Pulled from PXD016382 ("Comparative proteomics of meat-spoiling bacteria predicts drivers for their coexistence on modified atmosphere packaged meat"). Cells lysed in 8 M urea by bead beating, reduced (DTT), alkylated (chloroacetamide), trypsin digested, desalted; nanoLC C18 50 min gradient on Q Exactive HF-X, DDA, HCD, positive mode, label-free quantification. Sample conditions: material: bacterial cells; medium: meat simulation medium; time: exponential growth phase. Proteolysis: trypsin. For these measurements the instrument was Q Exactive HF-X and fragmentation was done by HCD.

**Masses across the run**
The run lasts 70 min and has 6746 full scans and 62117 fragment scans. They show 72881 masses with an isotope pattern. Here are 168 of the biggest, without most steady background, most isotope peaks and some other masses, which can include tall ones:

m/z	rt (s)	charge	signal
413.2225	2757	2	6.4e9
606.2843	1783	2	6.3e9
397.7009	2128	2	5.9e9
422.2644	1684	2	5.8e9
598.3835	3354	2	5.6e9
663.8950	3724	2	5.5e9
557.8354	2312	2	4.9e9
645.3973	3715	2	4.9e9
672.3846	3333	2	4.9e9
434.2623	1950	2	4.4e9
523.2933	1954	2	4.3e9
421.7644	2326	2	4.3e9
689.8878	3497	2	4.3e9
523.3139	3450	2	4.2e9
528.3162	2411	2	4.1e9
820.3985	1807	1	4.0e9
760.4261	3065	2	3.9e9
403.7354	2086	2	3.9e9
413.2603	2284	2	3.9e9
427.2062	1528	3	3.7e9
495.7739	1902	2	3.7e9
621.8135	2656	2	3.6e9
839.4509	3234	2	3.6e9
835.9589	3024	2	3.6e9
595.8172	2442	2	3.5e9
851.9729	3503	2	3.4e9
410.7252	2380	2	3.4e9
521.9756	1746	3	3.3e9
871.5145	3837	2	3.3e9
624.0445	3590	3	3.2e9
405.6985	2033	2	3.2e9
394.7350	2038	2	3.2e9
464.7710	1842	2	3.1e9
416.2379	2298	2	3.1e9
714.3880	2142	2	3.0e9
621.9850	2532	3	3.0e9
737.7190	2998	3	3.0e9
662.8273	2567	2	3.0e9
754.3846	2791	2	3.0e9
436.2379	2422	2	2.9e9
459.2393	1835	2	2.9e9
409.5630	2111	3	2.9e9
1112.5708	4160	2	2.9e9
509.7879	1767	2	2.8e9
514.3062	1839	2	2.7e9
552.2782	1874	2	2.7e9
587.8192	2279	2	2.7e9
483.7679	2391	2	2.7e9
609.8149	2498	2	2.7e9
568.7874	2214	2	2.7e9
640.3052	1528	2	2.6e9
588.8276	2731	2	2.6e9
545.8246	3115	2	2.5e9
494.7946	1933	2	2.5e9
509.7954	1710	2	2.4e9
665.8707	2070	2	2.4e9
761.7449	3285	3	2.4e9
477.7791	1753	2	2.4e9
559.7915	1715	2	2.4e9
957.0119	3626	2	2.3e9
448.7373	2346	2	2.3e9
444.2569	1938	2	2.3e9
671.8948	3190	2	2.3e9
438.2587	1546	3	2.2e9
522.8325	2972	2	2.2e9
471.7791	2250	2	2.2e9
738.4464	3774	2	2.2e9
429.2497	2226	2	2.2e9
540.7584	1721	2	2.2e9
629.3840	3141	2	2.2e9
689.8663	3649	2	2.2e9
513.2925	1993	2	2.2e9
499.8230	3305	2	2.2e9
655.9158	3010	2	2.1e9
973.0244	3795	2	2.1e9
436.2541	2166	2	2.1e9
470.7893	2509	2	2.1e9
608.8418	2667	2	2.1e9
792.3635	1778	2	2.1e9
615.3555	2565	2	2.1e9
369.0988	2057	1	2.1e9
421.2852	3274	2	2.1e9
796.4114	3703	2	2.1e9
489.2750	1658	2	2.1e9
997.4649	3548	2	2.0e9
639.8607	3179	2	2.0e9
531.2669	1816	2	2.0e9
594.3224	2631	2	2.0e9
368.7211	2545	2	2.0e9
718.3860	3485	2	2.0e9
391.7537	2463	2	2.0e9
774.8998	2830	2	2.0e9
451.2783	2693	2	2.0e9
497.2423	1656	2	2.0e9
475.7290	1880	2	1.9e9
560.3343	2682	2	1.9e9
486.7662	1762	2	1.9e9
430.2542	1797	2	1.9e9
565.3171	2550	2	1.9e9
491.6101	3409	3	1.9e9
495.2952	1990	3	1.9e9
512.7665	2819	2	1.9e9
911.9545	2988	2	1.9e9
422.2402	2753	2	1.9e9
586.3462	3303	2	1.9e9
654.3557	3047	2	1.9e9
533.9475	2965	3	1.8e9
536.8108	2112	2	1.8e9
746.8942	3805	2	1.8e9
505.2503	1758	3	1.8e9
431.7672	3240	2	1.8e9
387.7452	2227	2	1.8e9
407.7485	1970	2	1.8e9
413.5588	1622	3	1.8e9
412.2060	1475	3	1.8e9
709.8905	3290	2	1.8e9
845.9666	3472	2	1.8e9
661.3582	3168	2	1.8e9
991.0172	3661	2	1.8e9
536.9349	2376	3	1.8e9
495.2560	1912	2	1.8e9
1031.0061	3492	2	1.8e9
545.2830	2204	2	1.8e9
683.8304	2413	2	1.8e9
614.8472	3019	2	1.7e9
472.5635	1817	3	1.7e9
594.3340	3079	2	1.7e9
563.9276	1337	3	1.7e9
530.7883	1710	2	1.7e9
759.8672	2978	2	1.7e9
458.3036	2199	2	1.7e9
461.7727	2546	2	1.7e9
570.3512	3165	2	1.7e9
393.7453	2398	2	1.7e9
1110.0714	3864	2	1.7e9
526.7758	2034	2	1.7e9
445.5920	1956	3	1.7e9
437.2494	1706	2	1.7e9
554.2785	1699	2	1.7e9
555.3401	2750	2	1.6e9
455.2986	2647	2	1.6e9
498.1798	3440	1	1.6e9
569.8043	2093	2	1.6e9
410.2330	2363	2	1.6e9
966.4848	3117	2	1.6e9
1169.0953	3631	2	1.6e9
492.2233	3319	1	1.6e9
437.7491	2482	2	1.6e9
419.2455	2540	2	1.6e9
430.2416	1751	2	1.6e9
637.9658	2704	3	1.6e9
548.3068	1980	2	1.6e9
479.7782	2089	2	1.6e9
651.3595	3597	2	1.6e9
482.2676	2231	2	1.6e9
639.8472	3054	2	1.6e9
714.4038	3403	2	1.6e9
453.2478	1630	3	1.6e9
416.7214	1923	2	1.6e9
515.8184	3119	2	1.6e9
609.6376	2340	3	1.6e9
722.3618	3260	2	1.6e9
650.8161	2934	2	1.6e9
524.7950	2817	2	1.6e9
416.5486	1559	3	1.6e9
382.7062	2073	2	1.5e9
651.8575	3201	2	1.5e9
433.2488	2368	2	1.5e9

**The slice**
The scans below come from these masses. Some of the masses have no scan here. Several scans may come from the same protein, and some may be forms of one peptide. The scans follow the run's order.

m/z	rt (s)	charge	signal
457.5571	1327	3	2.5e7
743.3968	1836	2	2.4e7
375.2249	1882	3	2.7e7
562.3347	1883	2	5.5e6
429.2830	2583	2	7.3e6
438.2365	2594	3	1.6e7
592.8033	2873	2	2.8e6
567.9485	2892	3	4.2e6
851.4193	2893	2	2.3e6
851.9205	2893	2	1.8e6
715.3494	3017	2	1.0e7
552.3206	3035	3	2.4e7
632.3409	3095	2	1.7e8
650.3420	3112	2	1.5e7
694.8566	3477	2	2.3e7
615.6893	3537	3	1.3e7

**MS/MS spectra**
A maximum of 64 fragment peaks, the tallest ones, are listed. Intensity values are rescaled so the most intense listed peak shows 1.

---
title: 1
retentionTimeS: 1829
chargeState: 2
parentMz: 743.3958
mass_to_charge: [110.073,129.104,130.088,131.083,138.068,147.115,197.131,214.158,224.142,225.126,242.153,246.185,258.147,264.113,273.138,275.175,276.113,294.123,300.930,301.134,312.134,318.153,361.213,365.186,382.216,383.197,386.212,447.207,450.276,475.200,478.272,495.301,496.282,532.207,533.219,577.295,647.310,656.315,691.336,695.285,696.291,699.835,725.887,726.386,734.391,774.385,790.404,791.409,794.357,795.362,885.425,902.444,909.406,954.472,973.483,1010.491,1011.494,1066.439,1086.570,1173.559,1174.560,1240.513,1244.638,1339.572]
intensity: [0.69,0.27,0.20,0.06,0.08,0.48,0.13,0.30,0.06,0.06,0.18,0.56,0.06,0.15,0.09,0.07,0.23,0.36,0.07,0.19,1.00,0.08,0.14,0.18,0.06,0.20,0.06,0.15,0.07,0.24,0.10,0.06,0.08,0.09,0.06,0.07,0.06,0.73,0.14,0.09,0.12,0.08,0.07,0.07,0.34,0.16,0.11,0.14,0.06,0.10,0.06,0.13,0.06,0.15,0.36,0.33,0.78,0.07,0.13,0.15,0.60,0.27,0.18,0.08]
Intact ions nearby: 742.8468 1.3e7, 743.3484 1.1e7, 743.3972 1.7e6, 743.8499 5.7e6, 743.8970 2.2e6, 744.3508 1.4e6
Putative peptide: QLGTLAQNQQEQK
How sure: very high
Close rivals: none found
From: histidine kinase (CKN69_08245, A0A2R7ZZ88)
Labelled peaks:
| m/z | ion |
|---|---|
| 147.115 | y1 |
| 275.175 | y2 |
| 774.385 | y6 |
| 902.444 | y7 |
| 973.483 | y8 |
| 1086.570 | y9 |
| 1244.638 | y11 |
| 242.153 | b2 |
| 129.104 | y1-H2O |
| 130.088 | y1-NH3 |
| 258.147 | y2-NH3 |
| 386.212 | y3-H2O |
| 885.425 | y7-NH3 |
| 224.142 | b2-H2O |
| 225.126 | b2-NH3 |
| 382.216 | b4-H2O |
| 383.197 | b4-NH3 |
| 495.301 | b5-H2O |
| 496.282 | b5-NH3 |
| 214.158 | a2 |
| 734.391 | precursor-H2O++ |

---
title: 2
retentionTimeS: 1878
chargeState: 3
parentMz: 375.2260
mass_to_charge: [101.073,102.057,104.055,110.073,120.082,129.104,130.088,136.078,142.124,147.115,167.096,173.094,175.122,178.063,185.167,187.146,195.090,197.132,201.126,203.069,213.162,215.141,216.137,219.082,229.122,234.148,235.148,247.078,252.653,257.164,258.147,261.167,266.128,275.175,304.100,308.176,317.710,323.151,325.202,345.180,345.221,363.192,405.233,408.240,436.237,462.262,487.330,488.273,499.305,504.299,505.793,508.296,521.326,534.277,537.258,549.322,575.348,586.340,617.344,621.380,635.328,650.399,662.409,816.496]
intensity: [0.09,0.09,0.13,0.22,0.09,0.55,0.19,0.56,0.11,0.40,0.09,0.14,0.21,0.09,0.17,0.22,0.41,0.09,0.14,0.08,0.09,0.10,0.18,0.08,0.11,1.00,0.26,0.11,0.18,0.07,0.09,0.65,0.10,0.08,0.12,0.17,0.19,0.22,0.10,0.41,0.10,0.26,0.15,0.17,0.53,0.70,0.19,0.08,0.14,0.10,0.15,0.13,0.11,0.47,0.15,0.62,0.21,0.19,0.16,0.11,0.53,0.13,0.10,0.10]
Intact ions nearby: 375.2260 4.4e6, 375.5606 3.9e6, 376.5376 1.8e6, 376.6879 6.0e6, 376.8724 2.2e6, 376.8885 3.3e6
Putative peptide: LGHQIIVESK
How sure: very high
Close rivals: none found
From: histidine kinase (CKN69_08245, A0A2R7ZZ88)
Labelled peaks:
| m/z | ion |
|---|---|
| 147.115 | y1 |
| 234.148 | y2 |
| 363.192 | y3 |
| 462.262 | y4 |
| 575.348 | y5 |
| 816.496 | y7 |
| 505.793 | y9++ |
| 308.176 | b3 |
| 436.237 | b4 |
| 549.322 | b5 |
| 662.409 | b6 |
| 129.104 | y1-H2O |
| 130.088 | y1-NH3 |
| 216.137 | y2-H2O |
| 345.180 | y3-H2O |
| 173.094 | y3-H2O++ |
| 408.240 | a4 |
| 521.326 | a5 |
| 323.151 | int GHQ |
| 101.073 | immonium Q |
| 102.057 | immonium E |
| 110.073 | immonium H |

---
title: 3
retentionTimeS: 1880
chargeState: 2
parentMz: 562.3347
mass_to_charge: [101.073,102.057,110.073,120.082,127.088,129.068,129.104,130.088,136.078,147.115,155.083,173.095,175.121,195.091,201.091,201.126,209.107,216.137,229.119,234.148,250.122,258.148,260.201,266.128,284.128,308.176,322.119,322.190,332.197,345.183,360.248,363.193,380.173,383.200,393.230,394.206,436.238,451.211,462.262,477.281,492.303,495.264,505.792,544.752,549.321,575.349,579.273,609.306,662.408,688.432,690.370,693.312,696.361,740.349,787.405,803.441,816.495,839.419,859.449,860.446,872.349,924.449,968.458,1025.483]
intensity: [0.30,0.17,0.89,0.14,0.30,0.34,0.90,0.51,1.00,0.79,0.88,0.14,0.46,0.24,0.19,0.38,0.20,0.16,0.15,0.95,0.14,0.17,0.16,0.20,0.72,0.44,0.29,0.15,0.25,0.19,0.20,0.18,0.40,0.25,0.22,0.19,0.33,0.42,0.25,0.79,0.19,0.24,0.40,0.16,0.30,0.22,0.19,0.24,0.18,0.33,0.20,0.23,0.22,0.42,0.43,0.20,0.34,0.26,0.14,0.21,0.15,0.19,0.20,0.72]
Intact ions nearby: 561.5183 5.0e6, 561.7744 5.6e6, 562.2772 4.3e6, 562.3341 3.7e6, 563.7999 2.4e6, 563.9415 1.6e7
The same neutral mass as scan 2, in a different charge state and at about the same time. Shared peaks include scan 2's b6, y1, y2, y3, y4, y5, y7 and y9++.
Putative peptide: LGHQIIVESK
How sure: very high
Close rivals: none found
From: histidine kinase (CKN69_08245, A0A2R7ZZ88)
Labelled peaks:
| m/z | ion |
|---|---|
| 147.115 | y1 |
| 234.148 | y2 |
| 363.193 | y3 |
| 462.262 | y4 |
| 575.349 | y5 |
| 688.432 | y6 |
| 816.495 | y7 |
| 477.281 | y8++ |
| 505.792 | y9++ |
| 308.176 | b3 |
| 436.238 | b4 |
| 549.321 | b5 |
| 662.408 | b6 |
| 129.104 | y1-H2O |
| 130.088 | y1-NH3 |
| 216.137 | y2-H2O |
| 345.183 | y3-H2O |
| 492.303 | int HQII |
| 101.073 | immonium Q |
| 102.057 | immonium E |
| 110.073 | immonium H |

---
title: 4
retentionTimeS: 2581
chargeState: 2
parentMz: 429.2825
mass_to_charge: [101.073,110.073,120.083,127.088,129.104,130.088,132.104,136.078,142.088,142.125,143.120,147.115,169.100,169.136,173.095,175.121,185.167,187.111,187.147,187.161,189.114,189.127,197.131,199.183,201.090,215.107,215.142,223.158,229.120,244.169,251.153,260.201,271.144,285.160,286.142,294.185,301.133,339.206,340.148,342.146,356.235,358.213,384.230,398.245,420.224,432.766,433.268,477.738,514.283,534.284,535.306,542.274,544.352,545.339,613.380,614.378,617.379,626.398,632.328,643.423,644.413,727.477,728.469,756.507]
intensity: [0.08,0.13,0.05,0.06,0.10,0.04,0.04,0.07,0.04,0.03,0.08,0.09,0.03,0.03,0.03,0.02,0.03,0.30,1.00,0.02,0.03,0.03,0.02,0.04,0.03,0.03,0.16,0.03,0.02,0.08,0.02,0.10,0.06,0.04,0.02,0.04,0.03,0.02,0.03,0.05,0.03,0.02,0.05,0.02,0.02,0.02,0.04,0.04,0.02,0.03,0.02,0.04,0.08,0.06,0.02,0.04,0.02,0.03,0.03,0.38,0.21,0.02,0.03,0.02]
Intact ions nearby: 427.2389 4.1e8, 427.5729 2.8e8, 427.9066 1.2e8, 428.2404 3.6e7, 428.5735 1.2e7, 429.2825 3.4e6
Putative peptide: TIVNGIIK
How sure: high
Close rivals: none found
From: histidine kinase (CKN69_08245, A0A2R7ZZ88)
Labelled peaks:
| m/z | ion |
|---|---|
| 147.115 | y1 |
| 260.201 | y2 |
| 544.352 | y5 |
| 643.423 | y6 |
| 756.507 | y7 |
| 215.142 | b2 |
| 129.104 | y1-H2O |
| 130.088 | y1-NH3 |
| 626.398 | y6-NH3 |
| 197.131 | b2-H2O |
| 187.147 | a2 |
| 271.144 | int VNG |
| 285.160 | int NGI |
| 384.230 | int IVNG |
| 398.245 | int NGII |

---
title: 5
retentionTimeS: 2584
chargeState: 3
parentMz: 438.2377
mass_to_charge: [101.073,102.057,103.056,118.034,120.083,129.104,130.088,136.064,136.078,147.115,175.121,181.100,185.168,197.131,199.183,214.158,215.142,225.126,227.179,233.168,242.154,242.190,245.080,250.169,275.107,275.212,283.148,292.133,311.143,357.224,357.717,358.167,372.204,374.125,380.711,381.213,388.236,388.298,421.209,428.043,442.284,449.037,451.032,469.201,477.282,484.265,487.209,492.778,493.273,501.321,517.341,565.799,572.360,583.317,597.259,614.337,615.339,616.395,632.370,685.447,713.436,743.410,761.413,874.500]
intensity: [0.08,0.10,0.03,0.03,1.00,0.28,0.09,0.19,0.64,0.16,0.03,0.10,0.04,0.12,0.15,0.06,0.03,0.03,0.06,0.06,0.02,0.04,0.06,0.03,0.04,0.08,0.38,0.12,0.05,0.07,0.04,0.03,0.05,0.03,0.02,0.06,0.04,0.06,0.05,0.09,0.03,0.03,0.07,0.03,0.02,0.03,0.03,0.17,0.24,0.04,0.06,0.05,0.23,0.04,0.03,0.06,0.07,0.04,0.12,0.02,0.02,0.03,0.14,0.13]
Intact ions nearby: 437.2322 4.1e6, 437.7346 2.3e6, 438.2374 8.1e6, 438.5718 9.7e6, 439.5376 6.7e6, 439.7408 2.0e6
Putative peptide: FYQLEDELKK
How sure: very high
Close rivals: none found
From: histidine kinase (CKN69_08245, A0A2R7ZZ88)
Labelled peaks:
| m/z | ion |
|---|---|
| 147.115 | y1 |
| 275.212 | y2 |
| 388.298 | y3 |
| 517.341 | y4 |
| 632.370 | y5 |
| 761.413 | y6 |
| 381.213 | y6++ |
| 874.500 | y7 |
| 583.317 | y9++ |
| 311.143 | b2 |
| 129.104 | y1-H2O |
| 130.088 | y1-NH3 |
| 250.169 | y4-H2O++ |
| 615.339 | y5-NH3 |
| 743.410 | y6-H2O |
| 372.204 | y6-H2O++ |
| 492.778 | y8-H2O++ |
| 493.273 | y8-NH3++ |
| 283.148 | a2 |
| 214.158 | int QL-CO |
| 242.154 | int QL |
| 242.190 | int LK |
| 245.080 | int ED |
| 292.133 | int YQ |
| 358.167 | int LED |
| 374.125 | int EDE |
| 487.209 | int LEDE |
| 101.073 | immonium Q |
| 102.057 | immonium E |
| 120.083 | immonium F |
| 136.078 | immonium Y |

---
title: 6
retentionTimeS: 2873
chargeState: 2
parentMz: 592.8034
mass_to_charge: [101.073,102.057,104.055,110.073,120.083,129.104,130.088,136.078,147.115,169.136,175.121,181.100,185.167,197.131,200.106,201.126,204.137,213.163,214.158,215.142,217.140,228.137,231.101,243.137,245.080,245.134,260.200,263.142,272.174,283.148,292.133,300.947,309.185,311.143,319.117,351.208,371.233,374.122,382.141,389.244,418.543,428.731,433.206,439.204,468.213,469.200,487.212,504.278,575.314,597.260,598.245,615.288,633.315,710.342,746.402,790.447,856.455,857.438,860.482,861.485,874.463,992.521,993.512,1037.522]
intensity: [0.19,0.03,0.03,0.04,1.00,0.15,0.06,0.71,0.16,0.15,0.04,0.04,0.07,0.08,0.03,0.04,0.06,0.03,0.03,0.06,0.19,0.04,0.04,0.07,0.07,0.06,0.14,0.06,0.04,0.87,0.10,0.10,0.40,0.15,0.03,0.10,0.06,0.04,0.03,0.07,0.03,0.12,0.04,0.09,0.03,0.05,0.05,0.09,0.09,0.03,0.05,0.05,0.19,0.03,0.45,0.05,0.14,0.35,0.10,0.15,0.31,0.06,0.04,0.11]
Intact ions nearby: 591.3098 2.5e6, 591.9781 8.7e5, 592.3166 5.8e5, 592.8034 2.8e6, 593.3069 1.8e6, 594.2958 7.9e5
Relative to scan 5, this peptide measures about 128.10 Da lighter. Shared peaks include scan 5's b2 and y1. Shifted by that mass: that scan's y3 to 260.200 (y2 here), y4 to 389.244 (y3 here), y5 to 504.278 (y4 here), y6 to 633.315 (y5 here), y7 to 746.402 (y6 here).
Putative peptide: FYQLEDELK
How sure: very high
Close rivals: none found
From: histidine kinase (CKN69_08245, A0A2R7ZZ88)
Labelled peaks:
| m/z | ion |
|---|---|
| 147.115 | y1 |
| 260.200 | y2 |
| 389.244 | y3 |
| 504.278 | y4 |
| 633.315 | y5 |
| 746.402 | y6 |
| 874.463 | y7 |
| 1037.522 | y8 |
| 311.143 | b2 |
| 439.204 | b3 |
| 129.104 | y1-H2O |
| 130.088 | y1-NH3 |
| 371.233 | y3-H2O |
| 856.455 | y7-H2O |
| 857.438 | y7-NH3 |
| 428.731 | y7-H2O++ |
| 283.148 | a2 |
| 215.142 | int LE-CO |
| 243.137 | int LE |
| 245.080 | int ED |
| 292.133 | int YQ |
| 374.122 | int EDE |
| 487.212 | int LEDE |
| 101.073 | immonium Q |
| 102.057 | immonium E |
| 120.083 | immonium F |
| 136.078 | immonium Y |

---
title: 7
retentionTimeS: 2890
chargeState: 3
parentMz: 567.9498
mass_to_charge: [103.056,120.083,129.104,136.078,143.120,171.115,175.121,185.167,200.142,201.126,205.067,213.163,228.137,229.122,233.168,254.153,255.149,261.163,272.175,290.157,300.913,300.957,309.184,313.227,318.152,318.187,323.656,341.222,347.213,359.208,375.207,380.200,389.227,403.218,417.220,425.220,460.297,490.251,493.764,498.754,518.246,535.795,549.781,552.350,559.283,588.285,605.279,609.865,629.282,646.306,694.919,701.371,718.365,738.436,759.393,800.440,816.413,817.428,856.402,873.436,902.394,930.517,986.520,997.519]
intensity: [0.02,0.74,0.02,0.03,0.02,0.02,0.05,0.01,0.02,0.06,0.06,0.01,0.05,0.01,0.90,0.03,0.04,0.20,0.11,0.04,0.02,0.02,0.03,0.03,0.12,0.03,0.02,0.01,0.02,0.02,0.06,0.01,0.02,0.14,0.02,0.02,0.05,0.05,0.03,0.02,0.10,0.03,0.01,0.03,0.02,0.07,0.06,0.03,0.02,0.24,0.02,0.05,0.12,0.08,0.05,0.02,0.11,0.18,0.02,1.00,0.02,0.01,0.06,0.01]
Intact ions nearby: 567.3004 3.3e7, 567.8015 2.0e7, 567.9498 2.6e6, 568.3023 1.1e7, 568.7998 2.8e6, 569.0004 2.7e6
Putative peptide: MNHYVEQVLYYSR
How sure: high
Close rivals: none found
From: histidine kinase (CKN69_08245, A0A2R7ZZ88)
Labelled peaks:
| m/z | ion |
|---|---|
| 175.121 | y1 |
| 425.220 | y3 |
| 588.285 | y4 |
| 701.371 | y5 |
| 800.440 | y6 |
| 902.394 | b7 |
| 136.078 | immonium Y |
Probably mixed in: FLGGIQDMPR [z=2] - b2 261.163, y2 272.175, b3 318.187, b4 375.207, y3 403.218, y4 518.246, y5 646.306, y6 759.393, y7 816.413, y8 873.436, y9 986.520

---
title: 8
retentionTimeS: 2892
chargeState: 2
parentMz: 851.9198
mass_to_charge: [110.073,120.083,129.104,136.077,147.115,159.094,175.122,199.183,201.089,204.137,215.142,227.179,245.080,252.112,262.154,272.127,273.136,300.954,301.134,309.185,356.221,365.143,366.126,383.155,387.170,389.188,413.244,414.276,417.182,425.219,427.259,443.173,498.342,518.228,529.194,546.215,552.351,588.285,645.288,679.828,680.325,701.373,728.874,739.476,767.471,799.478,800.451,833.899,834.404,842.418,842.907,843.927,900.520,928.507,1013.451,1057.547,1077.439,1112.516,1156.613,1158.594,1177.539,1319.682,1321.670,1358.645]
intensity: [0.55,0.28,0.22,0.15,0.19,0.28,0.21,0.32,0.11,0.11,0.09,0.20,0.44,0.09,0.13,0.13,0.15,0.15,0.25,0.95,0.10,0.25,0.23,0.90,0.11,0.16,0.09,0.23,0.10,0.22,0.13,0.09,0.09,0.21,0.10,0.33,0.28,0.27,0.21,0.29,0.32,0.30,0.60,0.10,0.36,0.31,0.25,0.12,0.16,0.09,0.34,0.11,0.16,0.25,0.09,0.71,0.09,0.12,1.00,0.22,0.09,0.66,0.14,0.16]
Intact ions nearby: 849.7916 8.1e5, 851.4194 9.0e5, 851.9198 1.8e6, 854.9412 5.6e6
Putative peptide: MNHYVEQVLYYSR with an M+1 precursor
How sure: very high
Close rivals: none found
From: histidine kinase (CKN69_08245, A0A2R7ZZ88)
Labelled peaks:
| m/z | ion |
|---|---|
| 175.122 | y1 |
| 262.154 | y2 |
| 425.219 | y3 |
| 588.285 | y4 |
| 701.373 | y5 |
| 800.451 | y6 |
| 928.507 | y7 |
| 1057.547 | y8 |
| 1156.613 | y9 |
| 1319.682 | y10 |
| 728.874 | y11++ |
| 383.155 | b3 |
| 546.215 | b4 |
| 645.288 | b5 |
| 365.143 | b3-H2O |
| 366.126 | b3-NH3 |
| 529.194 | b4-NH3 |
| 518.228 | a4 |
| 842.418 | precursor-H2O++ |
| 842.907 | precursor-NH3++ |
| 252.112 | int NH |
| 273.136 | int HY-CO |
| 301.134 | int HY |
| 110.073 | immonium H |
| 136.077 | immonium Y |

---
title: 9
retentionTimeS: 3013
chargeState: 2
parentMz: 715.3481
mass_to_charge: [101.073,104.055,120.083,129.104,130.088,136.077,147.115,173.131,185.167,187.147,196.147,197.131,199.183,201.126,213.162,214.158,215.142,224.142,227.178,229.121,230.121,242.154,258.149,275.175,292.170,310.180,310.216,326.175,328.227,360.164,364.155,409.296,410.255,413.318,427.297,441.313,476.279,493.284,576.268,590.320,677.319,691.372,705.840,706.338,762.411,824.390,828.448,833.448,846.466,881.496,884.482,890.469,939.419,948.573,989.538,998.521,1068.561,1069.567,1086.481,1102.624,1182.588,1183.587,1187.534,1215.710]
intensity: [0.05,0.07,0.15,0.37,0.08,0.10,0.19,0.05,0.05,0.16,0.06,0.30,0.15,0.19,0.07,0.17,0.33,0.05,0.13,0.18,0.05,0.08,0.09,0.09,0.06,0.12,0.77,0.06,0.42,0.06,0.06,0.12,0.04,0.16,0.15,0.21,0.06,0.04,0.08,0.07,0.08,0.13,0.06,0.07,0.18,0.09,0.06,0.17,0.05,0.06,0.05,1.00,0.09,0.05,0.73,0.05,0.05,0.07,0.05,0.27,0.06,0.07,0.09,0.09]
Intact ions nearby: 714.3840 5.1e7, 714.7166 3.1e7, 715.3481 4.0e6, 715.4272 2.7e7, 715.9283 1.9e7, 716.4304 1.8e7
Putative peptide: QLTFDFTGEDQK with an M+1 precursor
How sure: very high
Close rivals: none found
From: histidine kinase (CKN69_08245, A0A2R7ZZ88)
Labelled peaks:
| m/z | ion |
|---|---|
| 147.115 | y1 |
| 275.175 | y2 |
| 576.268 | y5 |
| 677.319 | y6 |
| 824.390 | y7 |
| 939.419 | y8 |
| 1086.481 | y9 |
| 1187.534 | y10 |
| 242.154 | b2 |
| 129.104 | y1-H2O |
| 130.088 | y1-NH3 |
| 258.149 | y2-NH3 |
| 224.142 | b2-H2O |
| 326.175 | b3-NH3 |
| 101.073 | a1 |
| 214.158 | a2 |
| 705.840 | precursor-H2O++ |
| 706.338 | precursor-NH3++ |
| 120.083 | immonium F |

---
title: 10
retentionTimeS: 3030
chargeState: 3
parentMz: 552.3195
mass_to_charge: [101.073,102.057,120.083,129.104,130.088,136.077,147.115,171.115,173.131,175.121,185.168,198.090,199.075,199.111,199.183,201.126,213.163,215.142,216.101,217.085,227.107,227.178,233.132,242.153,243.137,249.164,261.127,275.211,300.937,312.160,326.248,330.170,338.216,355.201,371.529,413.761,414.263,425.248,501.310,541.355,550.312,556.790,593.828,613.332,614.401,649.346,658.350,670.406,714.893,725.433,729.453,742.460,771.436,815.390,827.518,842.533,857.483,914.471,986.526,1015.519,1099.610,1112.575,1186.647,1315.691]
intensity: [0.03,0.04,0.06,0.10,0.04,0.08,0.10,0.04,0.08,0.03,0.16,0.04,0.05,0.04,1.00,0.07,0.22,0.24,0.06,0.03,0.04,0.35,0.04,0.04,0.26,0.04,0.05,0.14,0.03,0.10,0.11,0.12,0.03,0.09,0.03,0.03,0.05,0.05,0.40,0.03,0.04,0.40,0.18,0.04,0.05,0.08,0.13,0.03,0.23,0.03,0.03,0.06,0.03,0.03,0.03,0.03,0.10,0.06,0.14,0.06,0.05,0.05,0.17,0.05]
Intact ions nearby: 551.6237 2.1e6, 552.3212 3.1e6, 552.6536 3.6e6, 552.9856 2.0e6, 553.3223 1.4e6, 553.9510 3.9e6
Putative peptide: LIIESLEDQLPEKK
How sure: very high
Close rivals: none found
From: histidine kinase (CKN69_08245, A0A2R7ZZ88)
Labelled peaks:
| m/z | ion |
|---|---|
| 147.115 | y1 |
| 275.211 | y2 |
| 501.310 | y4 |
| 614.401 | y5 |
| 742.460 | y6 |
| 857.483 | y7 |
| 986.526 | y8 |
| 1099.610 | y9 |
| 550.312 | y9++ |
| 1186.647 | y10 |
| 593.828 | y10++ |
| 1315.691 | y11 |
| 658.350 | y11++ |
| 714.893 | y12++ |
| 771.436 | y13++ |
| 227.178 | b2 |
| 129.104 | y1-H2O |
| 130.088 | y1-NH3 |
| 242.153 | y4-H2O++ |
| 725.433 | y6-NH3 |
| 649.346 | y11-H2O++ |
| 199.183 | a2 |
| 173.131 | int SL-CO |
| 199.075 | int ES-H2O |
| 199.111 | int PE-CO |
| 201.126 | int SL |
| 215.142 | int IE-CO |
| 217.085 | int ES |
| 227.107 | int PE |
| 243.137 | int IE |
| 312.160 | int IES-H2O |
| 330.170 | int IES |
| 355.201 | int PEK |
| 101.073 | immonium Q |
| 102.057 | immonium E |

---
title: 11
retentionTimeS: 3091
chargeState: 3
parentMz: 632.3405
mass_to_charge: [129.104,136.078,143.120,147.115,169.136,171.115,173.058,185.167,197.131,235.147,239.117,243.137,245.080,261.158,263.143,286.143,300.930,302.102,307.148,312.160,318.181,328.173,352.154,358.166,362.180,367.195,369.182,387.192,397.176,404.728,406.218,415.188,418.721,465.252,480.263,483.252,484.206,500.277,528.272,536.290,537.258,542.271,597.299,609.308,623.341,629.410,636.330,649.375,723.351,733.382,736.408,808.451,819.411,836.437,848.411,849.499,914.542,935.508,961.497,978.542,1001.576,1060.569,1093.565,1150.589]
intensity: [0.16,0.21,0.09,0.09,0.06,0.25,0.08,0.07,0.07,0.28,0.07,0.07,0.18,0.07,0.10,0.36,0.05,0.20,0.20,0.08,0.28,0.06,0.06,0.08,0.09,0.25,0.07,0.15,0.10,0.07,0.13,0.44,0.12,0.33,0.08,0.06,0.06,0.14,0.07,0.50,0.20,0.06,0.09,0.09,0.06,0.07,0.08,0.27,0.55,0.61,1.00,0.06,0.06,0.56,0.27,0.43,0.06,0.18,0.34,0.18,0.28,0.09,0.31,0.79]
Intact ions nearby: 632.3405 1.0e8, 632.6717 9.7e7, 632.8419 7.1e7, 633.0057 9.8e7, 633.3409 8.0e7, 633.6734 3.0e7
Putative peptide: unknown

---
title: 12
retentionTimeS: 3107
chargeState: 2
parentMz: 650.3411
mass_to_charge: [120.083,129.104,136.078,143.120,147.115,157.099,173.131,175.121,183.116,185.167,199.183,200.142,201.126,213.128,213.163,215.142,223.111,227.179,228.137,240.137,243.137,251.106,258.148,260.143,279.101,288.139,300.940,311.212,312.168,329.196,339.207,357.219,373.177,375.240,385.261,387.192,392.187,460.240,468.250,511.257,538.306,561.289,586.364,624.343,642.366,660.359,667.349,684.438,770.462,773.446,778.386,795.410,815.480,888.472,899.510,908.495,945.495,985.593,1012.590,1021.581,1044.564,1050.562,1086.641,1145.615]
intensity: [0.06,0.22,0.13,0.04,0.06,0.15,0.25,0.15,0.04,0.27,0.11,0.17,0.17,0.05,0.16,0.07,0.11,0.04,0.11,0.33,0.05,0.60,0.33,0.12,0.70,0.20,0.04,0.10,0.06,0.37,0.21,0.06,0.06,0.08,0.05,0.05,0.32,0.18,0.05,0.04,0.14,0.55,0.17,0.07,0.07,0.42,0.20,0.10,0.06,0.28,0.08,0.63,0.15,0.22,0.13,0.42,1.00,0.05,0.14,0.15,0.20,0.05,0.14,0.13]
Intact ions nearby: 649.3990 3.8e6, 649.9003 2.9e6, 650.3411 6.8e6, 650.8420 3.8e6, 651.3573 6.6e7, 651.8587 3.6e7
Putative peptide: DYLIQEYSLR
How sure: very high
Close rivals: none found
From: histidine kinase (CKN69_08245, A0A2R7ZZ88)
Labelled peaks:
| m/z | ion |
|---|---|
| 175.121 | y1 |
| 375.240 | y3 |
| 538.306 | y4 |
| 667.349 | y5 |
| 795.410 | y6 |
| 908.495 | y7 |
| 1021.581 | y8 |
| 279.101 | b2 |
| 392.187 | b3 |
| 778.386 | y6-NH3 |
| 251.106 | a2 |
| 136.078 | immonium Y |
Probably mixed in: TWIEQSGLPIR [z=2] - b2 288.139, y3 385.261, y7 770.462, y8 899.510, y9 1012.590

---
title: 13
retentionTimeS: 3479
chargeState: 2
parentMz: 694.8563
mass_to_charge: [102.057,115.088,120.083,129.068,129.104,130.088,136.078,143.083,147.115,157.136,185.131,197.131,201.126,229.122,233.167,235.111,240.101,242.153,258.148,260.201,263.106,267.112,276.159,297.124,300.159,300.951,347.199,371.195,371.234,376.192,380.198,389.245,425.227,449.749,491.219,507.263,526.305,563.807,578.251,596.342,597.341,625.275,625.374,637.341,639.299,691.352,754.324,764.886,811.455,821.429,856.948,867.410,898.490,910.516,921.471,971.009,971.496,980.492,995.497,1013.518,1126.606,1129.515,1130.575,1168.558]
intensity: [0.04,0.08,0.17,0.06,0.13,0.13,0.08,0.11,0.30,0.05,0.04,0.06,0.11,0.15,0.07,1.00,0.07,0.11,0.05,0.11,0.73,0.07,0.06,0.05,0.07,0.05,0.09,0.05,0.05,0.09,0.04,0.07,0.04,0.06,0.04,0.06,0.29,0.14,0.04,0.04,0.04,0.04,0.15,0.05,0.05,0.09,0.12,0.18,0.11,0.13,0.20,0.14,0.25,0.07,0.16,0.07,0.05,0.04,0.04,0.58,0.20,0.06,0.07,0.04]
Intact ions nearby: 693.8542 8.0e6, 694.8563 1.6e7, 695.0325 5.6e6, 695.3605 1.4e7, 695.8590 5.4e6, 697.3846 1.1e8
Putative peptide: DFIDSWVHEIK
How sure: very high
Close rivals: none found
From: histidine kinase (CKN69_08245, A0A2R7ZZ88)
Labelled peaks:
| m/z | ion |
|---|---|
| 147.115 | y1 |
| 260.201 | y2 |
| 389.245 | y3 |
| 526.305 | y4 |
| 625.374 | y5 |
| 811.455 | y6 |
| 898.490 | y7 |
| 449.749 | y7++ |
| 1013.518 | y8 |
| 507.263 | y8++ |
| 1126.606 | y9 |
| 563.807 | y9++ |
| 637.341 | y10++ |
| 263.106 | b2 |
| 376.192 | b3 |
| 491.219 | b4 |
| 578.251 | b5 |
| 1129.515 | b9 |
| 129.104 | y1-H2O |
| 130.088 | y1-NH3 |
| 371.234 | y3-H2O |
| 235.111 | a2 |
| 201.126 | int ID-CO |
| 229.122 | int ID |
| 267.112 | int HE |
| 380.198 | int HEI |
| 102.057 | immonium E |
| 120.083 | immonium F |

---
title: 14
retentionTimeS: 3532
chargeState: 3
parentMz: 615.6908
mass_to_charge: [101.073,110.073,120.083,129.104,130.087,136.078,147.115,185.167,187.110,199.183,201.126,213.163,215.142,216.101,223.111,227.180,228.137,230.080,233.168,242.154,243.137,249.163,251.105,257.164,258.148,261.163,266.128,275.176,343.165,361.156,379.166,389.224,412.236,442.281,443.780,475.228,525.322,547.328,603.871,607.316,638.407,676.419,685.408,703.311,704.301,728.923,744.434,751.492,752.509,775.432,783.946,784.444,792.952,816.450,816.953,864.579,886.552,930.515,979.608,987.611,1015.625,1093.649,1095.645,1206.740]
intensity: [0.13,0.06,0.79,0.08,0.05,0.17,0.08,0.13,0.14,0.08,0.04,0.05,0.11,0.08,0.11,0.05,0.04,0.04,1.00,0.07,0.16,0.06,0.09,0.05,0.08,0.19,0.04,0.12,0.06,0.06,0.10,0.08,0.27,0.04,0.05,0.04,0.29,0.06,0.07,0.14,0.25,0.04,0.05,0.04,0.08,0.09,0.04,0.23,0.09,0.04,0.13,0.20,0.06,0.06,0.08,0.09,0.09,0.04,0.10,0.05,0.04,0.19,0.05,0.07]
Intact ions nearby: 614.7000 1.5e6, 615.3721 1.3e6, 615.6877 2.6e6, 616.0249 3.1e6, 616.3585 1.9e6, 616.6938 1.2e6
Putative peptide: FIQSYINDLLILHQK
How sure: very high
Close rivals: none found
From: histidine kinase (CKN69_08245, A0A2R7ZZ88)
Labelled peaks:
| m/z | ion |
|---|---|
| 147.115 | y1 |
| 275.176 | y2 |
| 412.236 | y3 |
| 525.322 | y4 |
| 638.407 | y5 |
| 751.492 | y6 |
| 864.579 | y7 |
| 979.608 | y8 |
| 1093.649 | y9 |
| 547.328 | y9++ |
| 1206.740 | y10 |
| 603.871 | y10++ |
| 685.408 | y11++ |
| 728.923 | y12++ |
| 792.952 | y13++ |
| 261.163 | b2 |
| 389.224 | b3 |
| 129.104 | y1-H2O |
| 130.087 | y1-NH3 |
| 257.164 | y2-H2O |
| 258.148 | y2-NH3 |
| 783.946 | y13-H2O++ |
| 784.444 | y13-NH3++ |
| 233.168 | a2 |
| 199.183 | int LL-CO |
| 216.101 | int QS |
| 223.111 | int SY-CO |
| 227.180 | int LL |
| 228.137 | int IN |
| 230.080 | int ND |
| 242.154 | int IQ |
| 251.105 | int SY |
| 266.128 | int HQ |
| 343.165 | int IND |
| 361.156 | int QSY-H2O |
| 379.166 | int QSY |
| 101.073 | immonium Q |
| 110.073 | immonium H |
| 120.083 | immonium F |
| 136.078 | immonium Y |

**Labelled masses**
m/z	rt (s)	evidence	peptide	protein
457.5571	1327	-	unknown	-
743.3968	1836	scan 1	QLGTLAQNQQEQK	histidine kinase (A0A2R7ZZ88)
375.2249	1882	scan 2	LGHQIIVESK	histidine kinase (A0A2R7ZZ88)
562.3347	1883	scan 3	LGHQIIVESK	histidine kinase (A0A2R7ZZ88)
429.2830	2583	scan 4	TIVNGIIK	histidine kinase (A0A2R7ZZ88)
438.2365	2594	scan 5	FYQLEDELKK	histidine kinase (A0A2R7ZZ88)
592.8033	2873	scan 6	FYQLEDELK	histidine kinase (A0A2R7ZZ88)
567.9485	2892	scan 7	MNHYVEQVLYYSR	histidine kinase (A0A2R7ZZ88)
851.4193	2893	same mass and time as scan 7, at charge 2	MNHYVEQVLYYSR	histidine kinase (A0A2R7ZZ88)
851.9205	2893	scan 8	MNHYVEQVLYYSR with an M+1 precursor	histidine kinase (A0A2R7ZZ88)
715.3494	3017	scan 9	QLTFDFTGEDQK with an M+1 precursor	histidine kinase (A0A2R7ZZ88)
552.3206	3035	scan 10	LIIESLEDQLPEKK	histidine kinase (A0A2R7ZZ88)
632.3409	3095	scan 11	unknown	-
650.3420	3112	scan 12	DYLIQEYSLR	histidine kinase (A0A2R7ZZ88)
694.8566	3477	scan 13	DFIDSWVHEIK	histidine kinase (A0A2R7ZZ88)
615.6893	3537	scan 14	FIQSYINDLLILHQK	histidine kinase (A0A2R7ZZ88)

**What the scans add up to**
- Scans 1, 2, 3, 4, 5, 6, 7, 8, 9, 10, 12, 13 and 14: 11 peptides of histidine kinase (CKN69_08245, A0A2R7ZZ88). These scans cover residues 95-133, 141-177, 184-201, 211-222 and 314-323 of its 349 residues.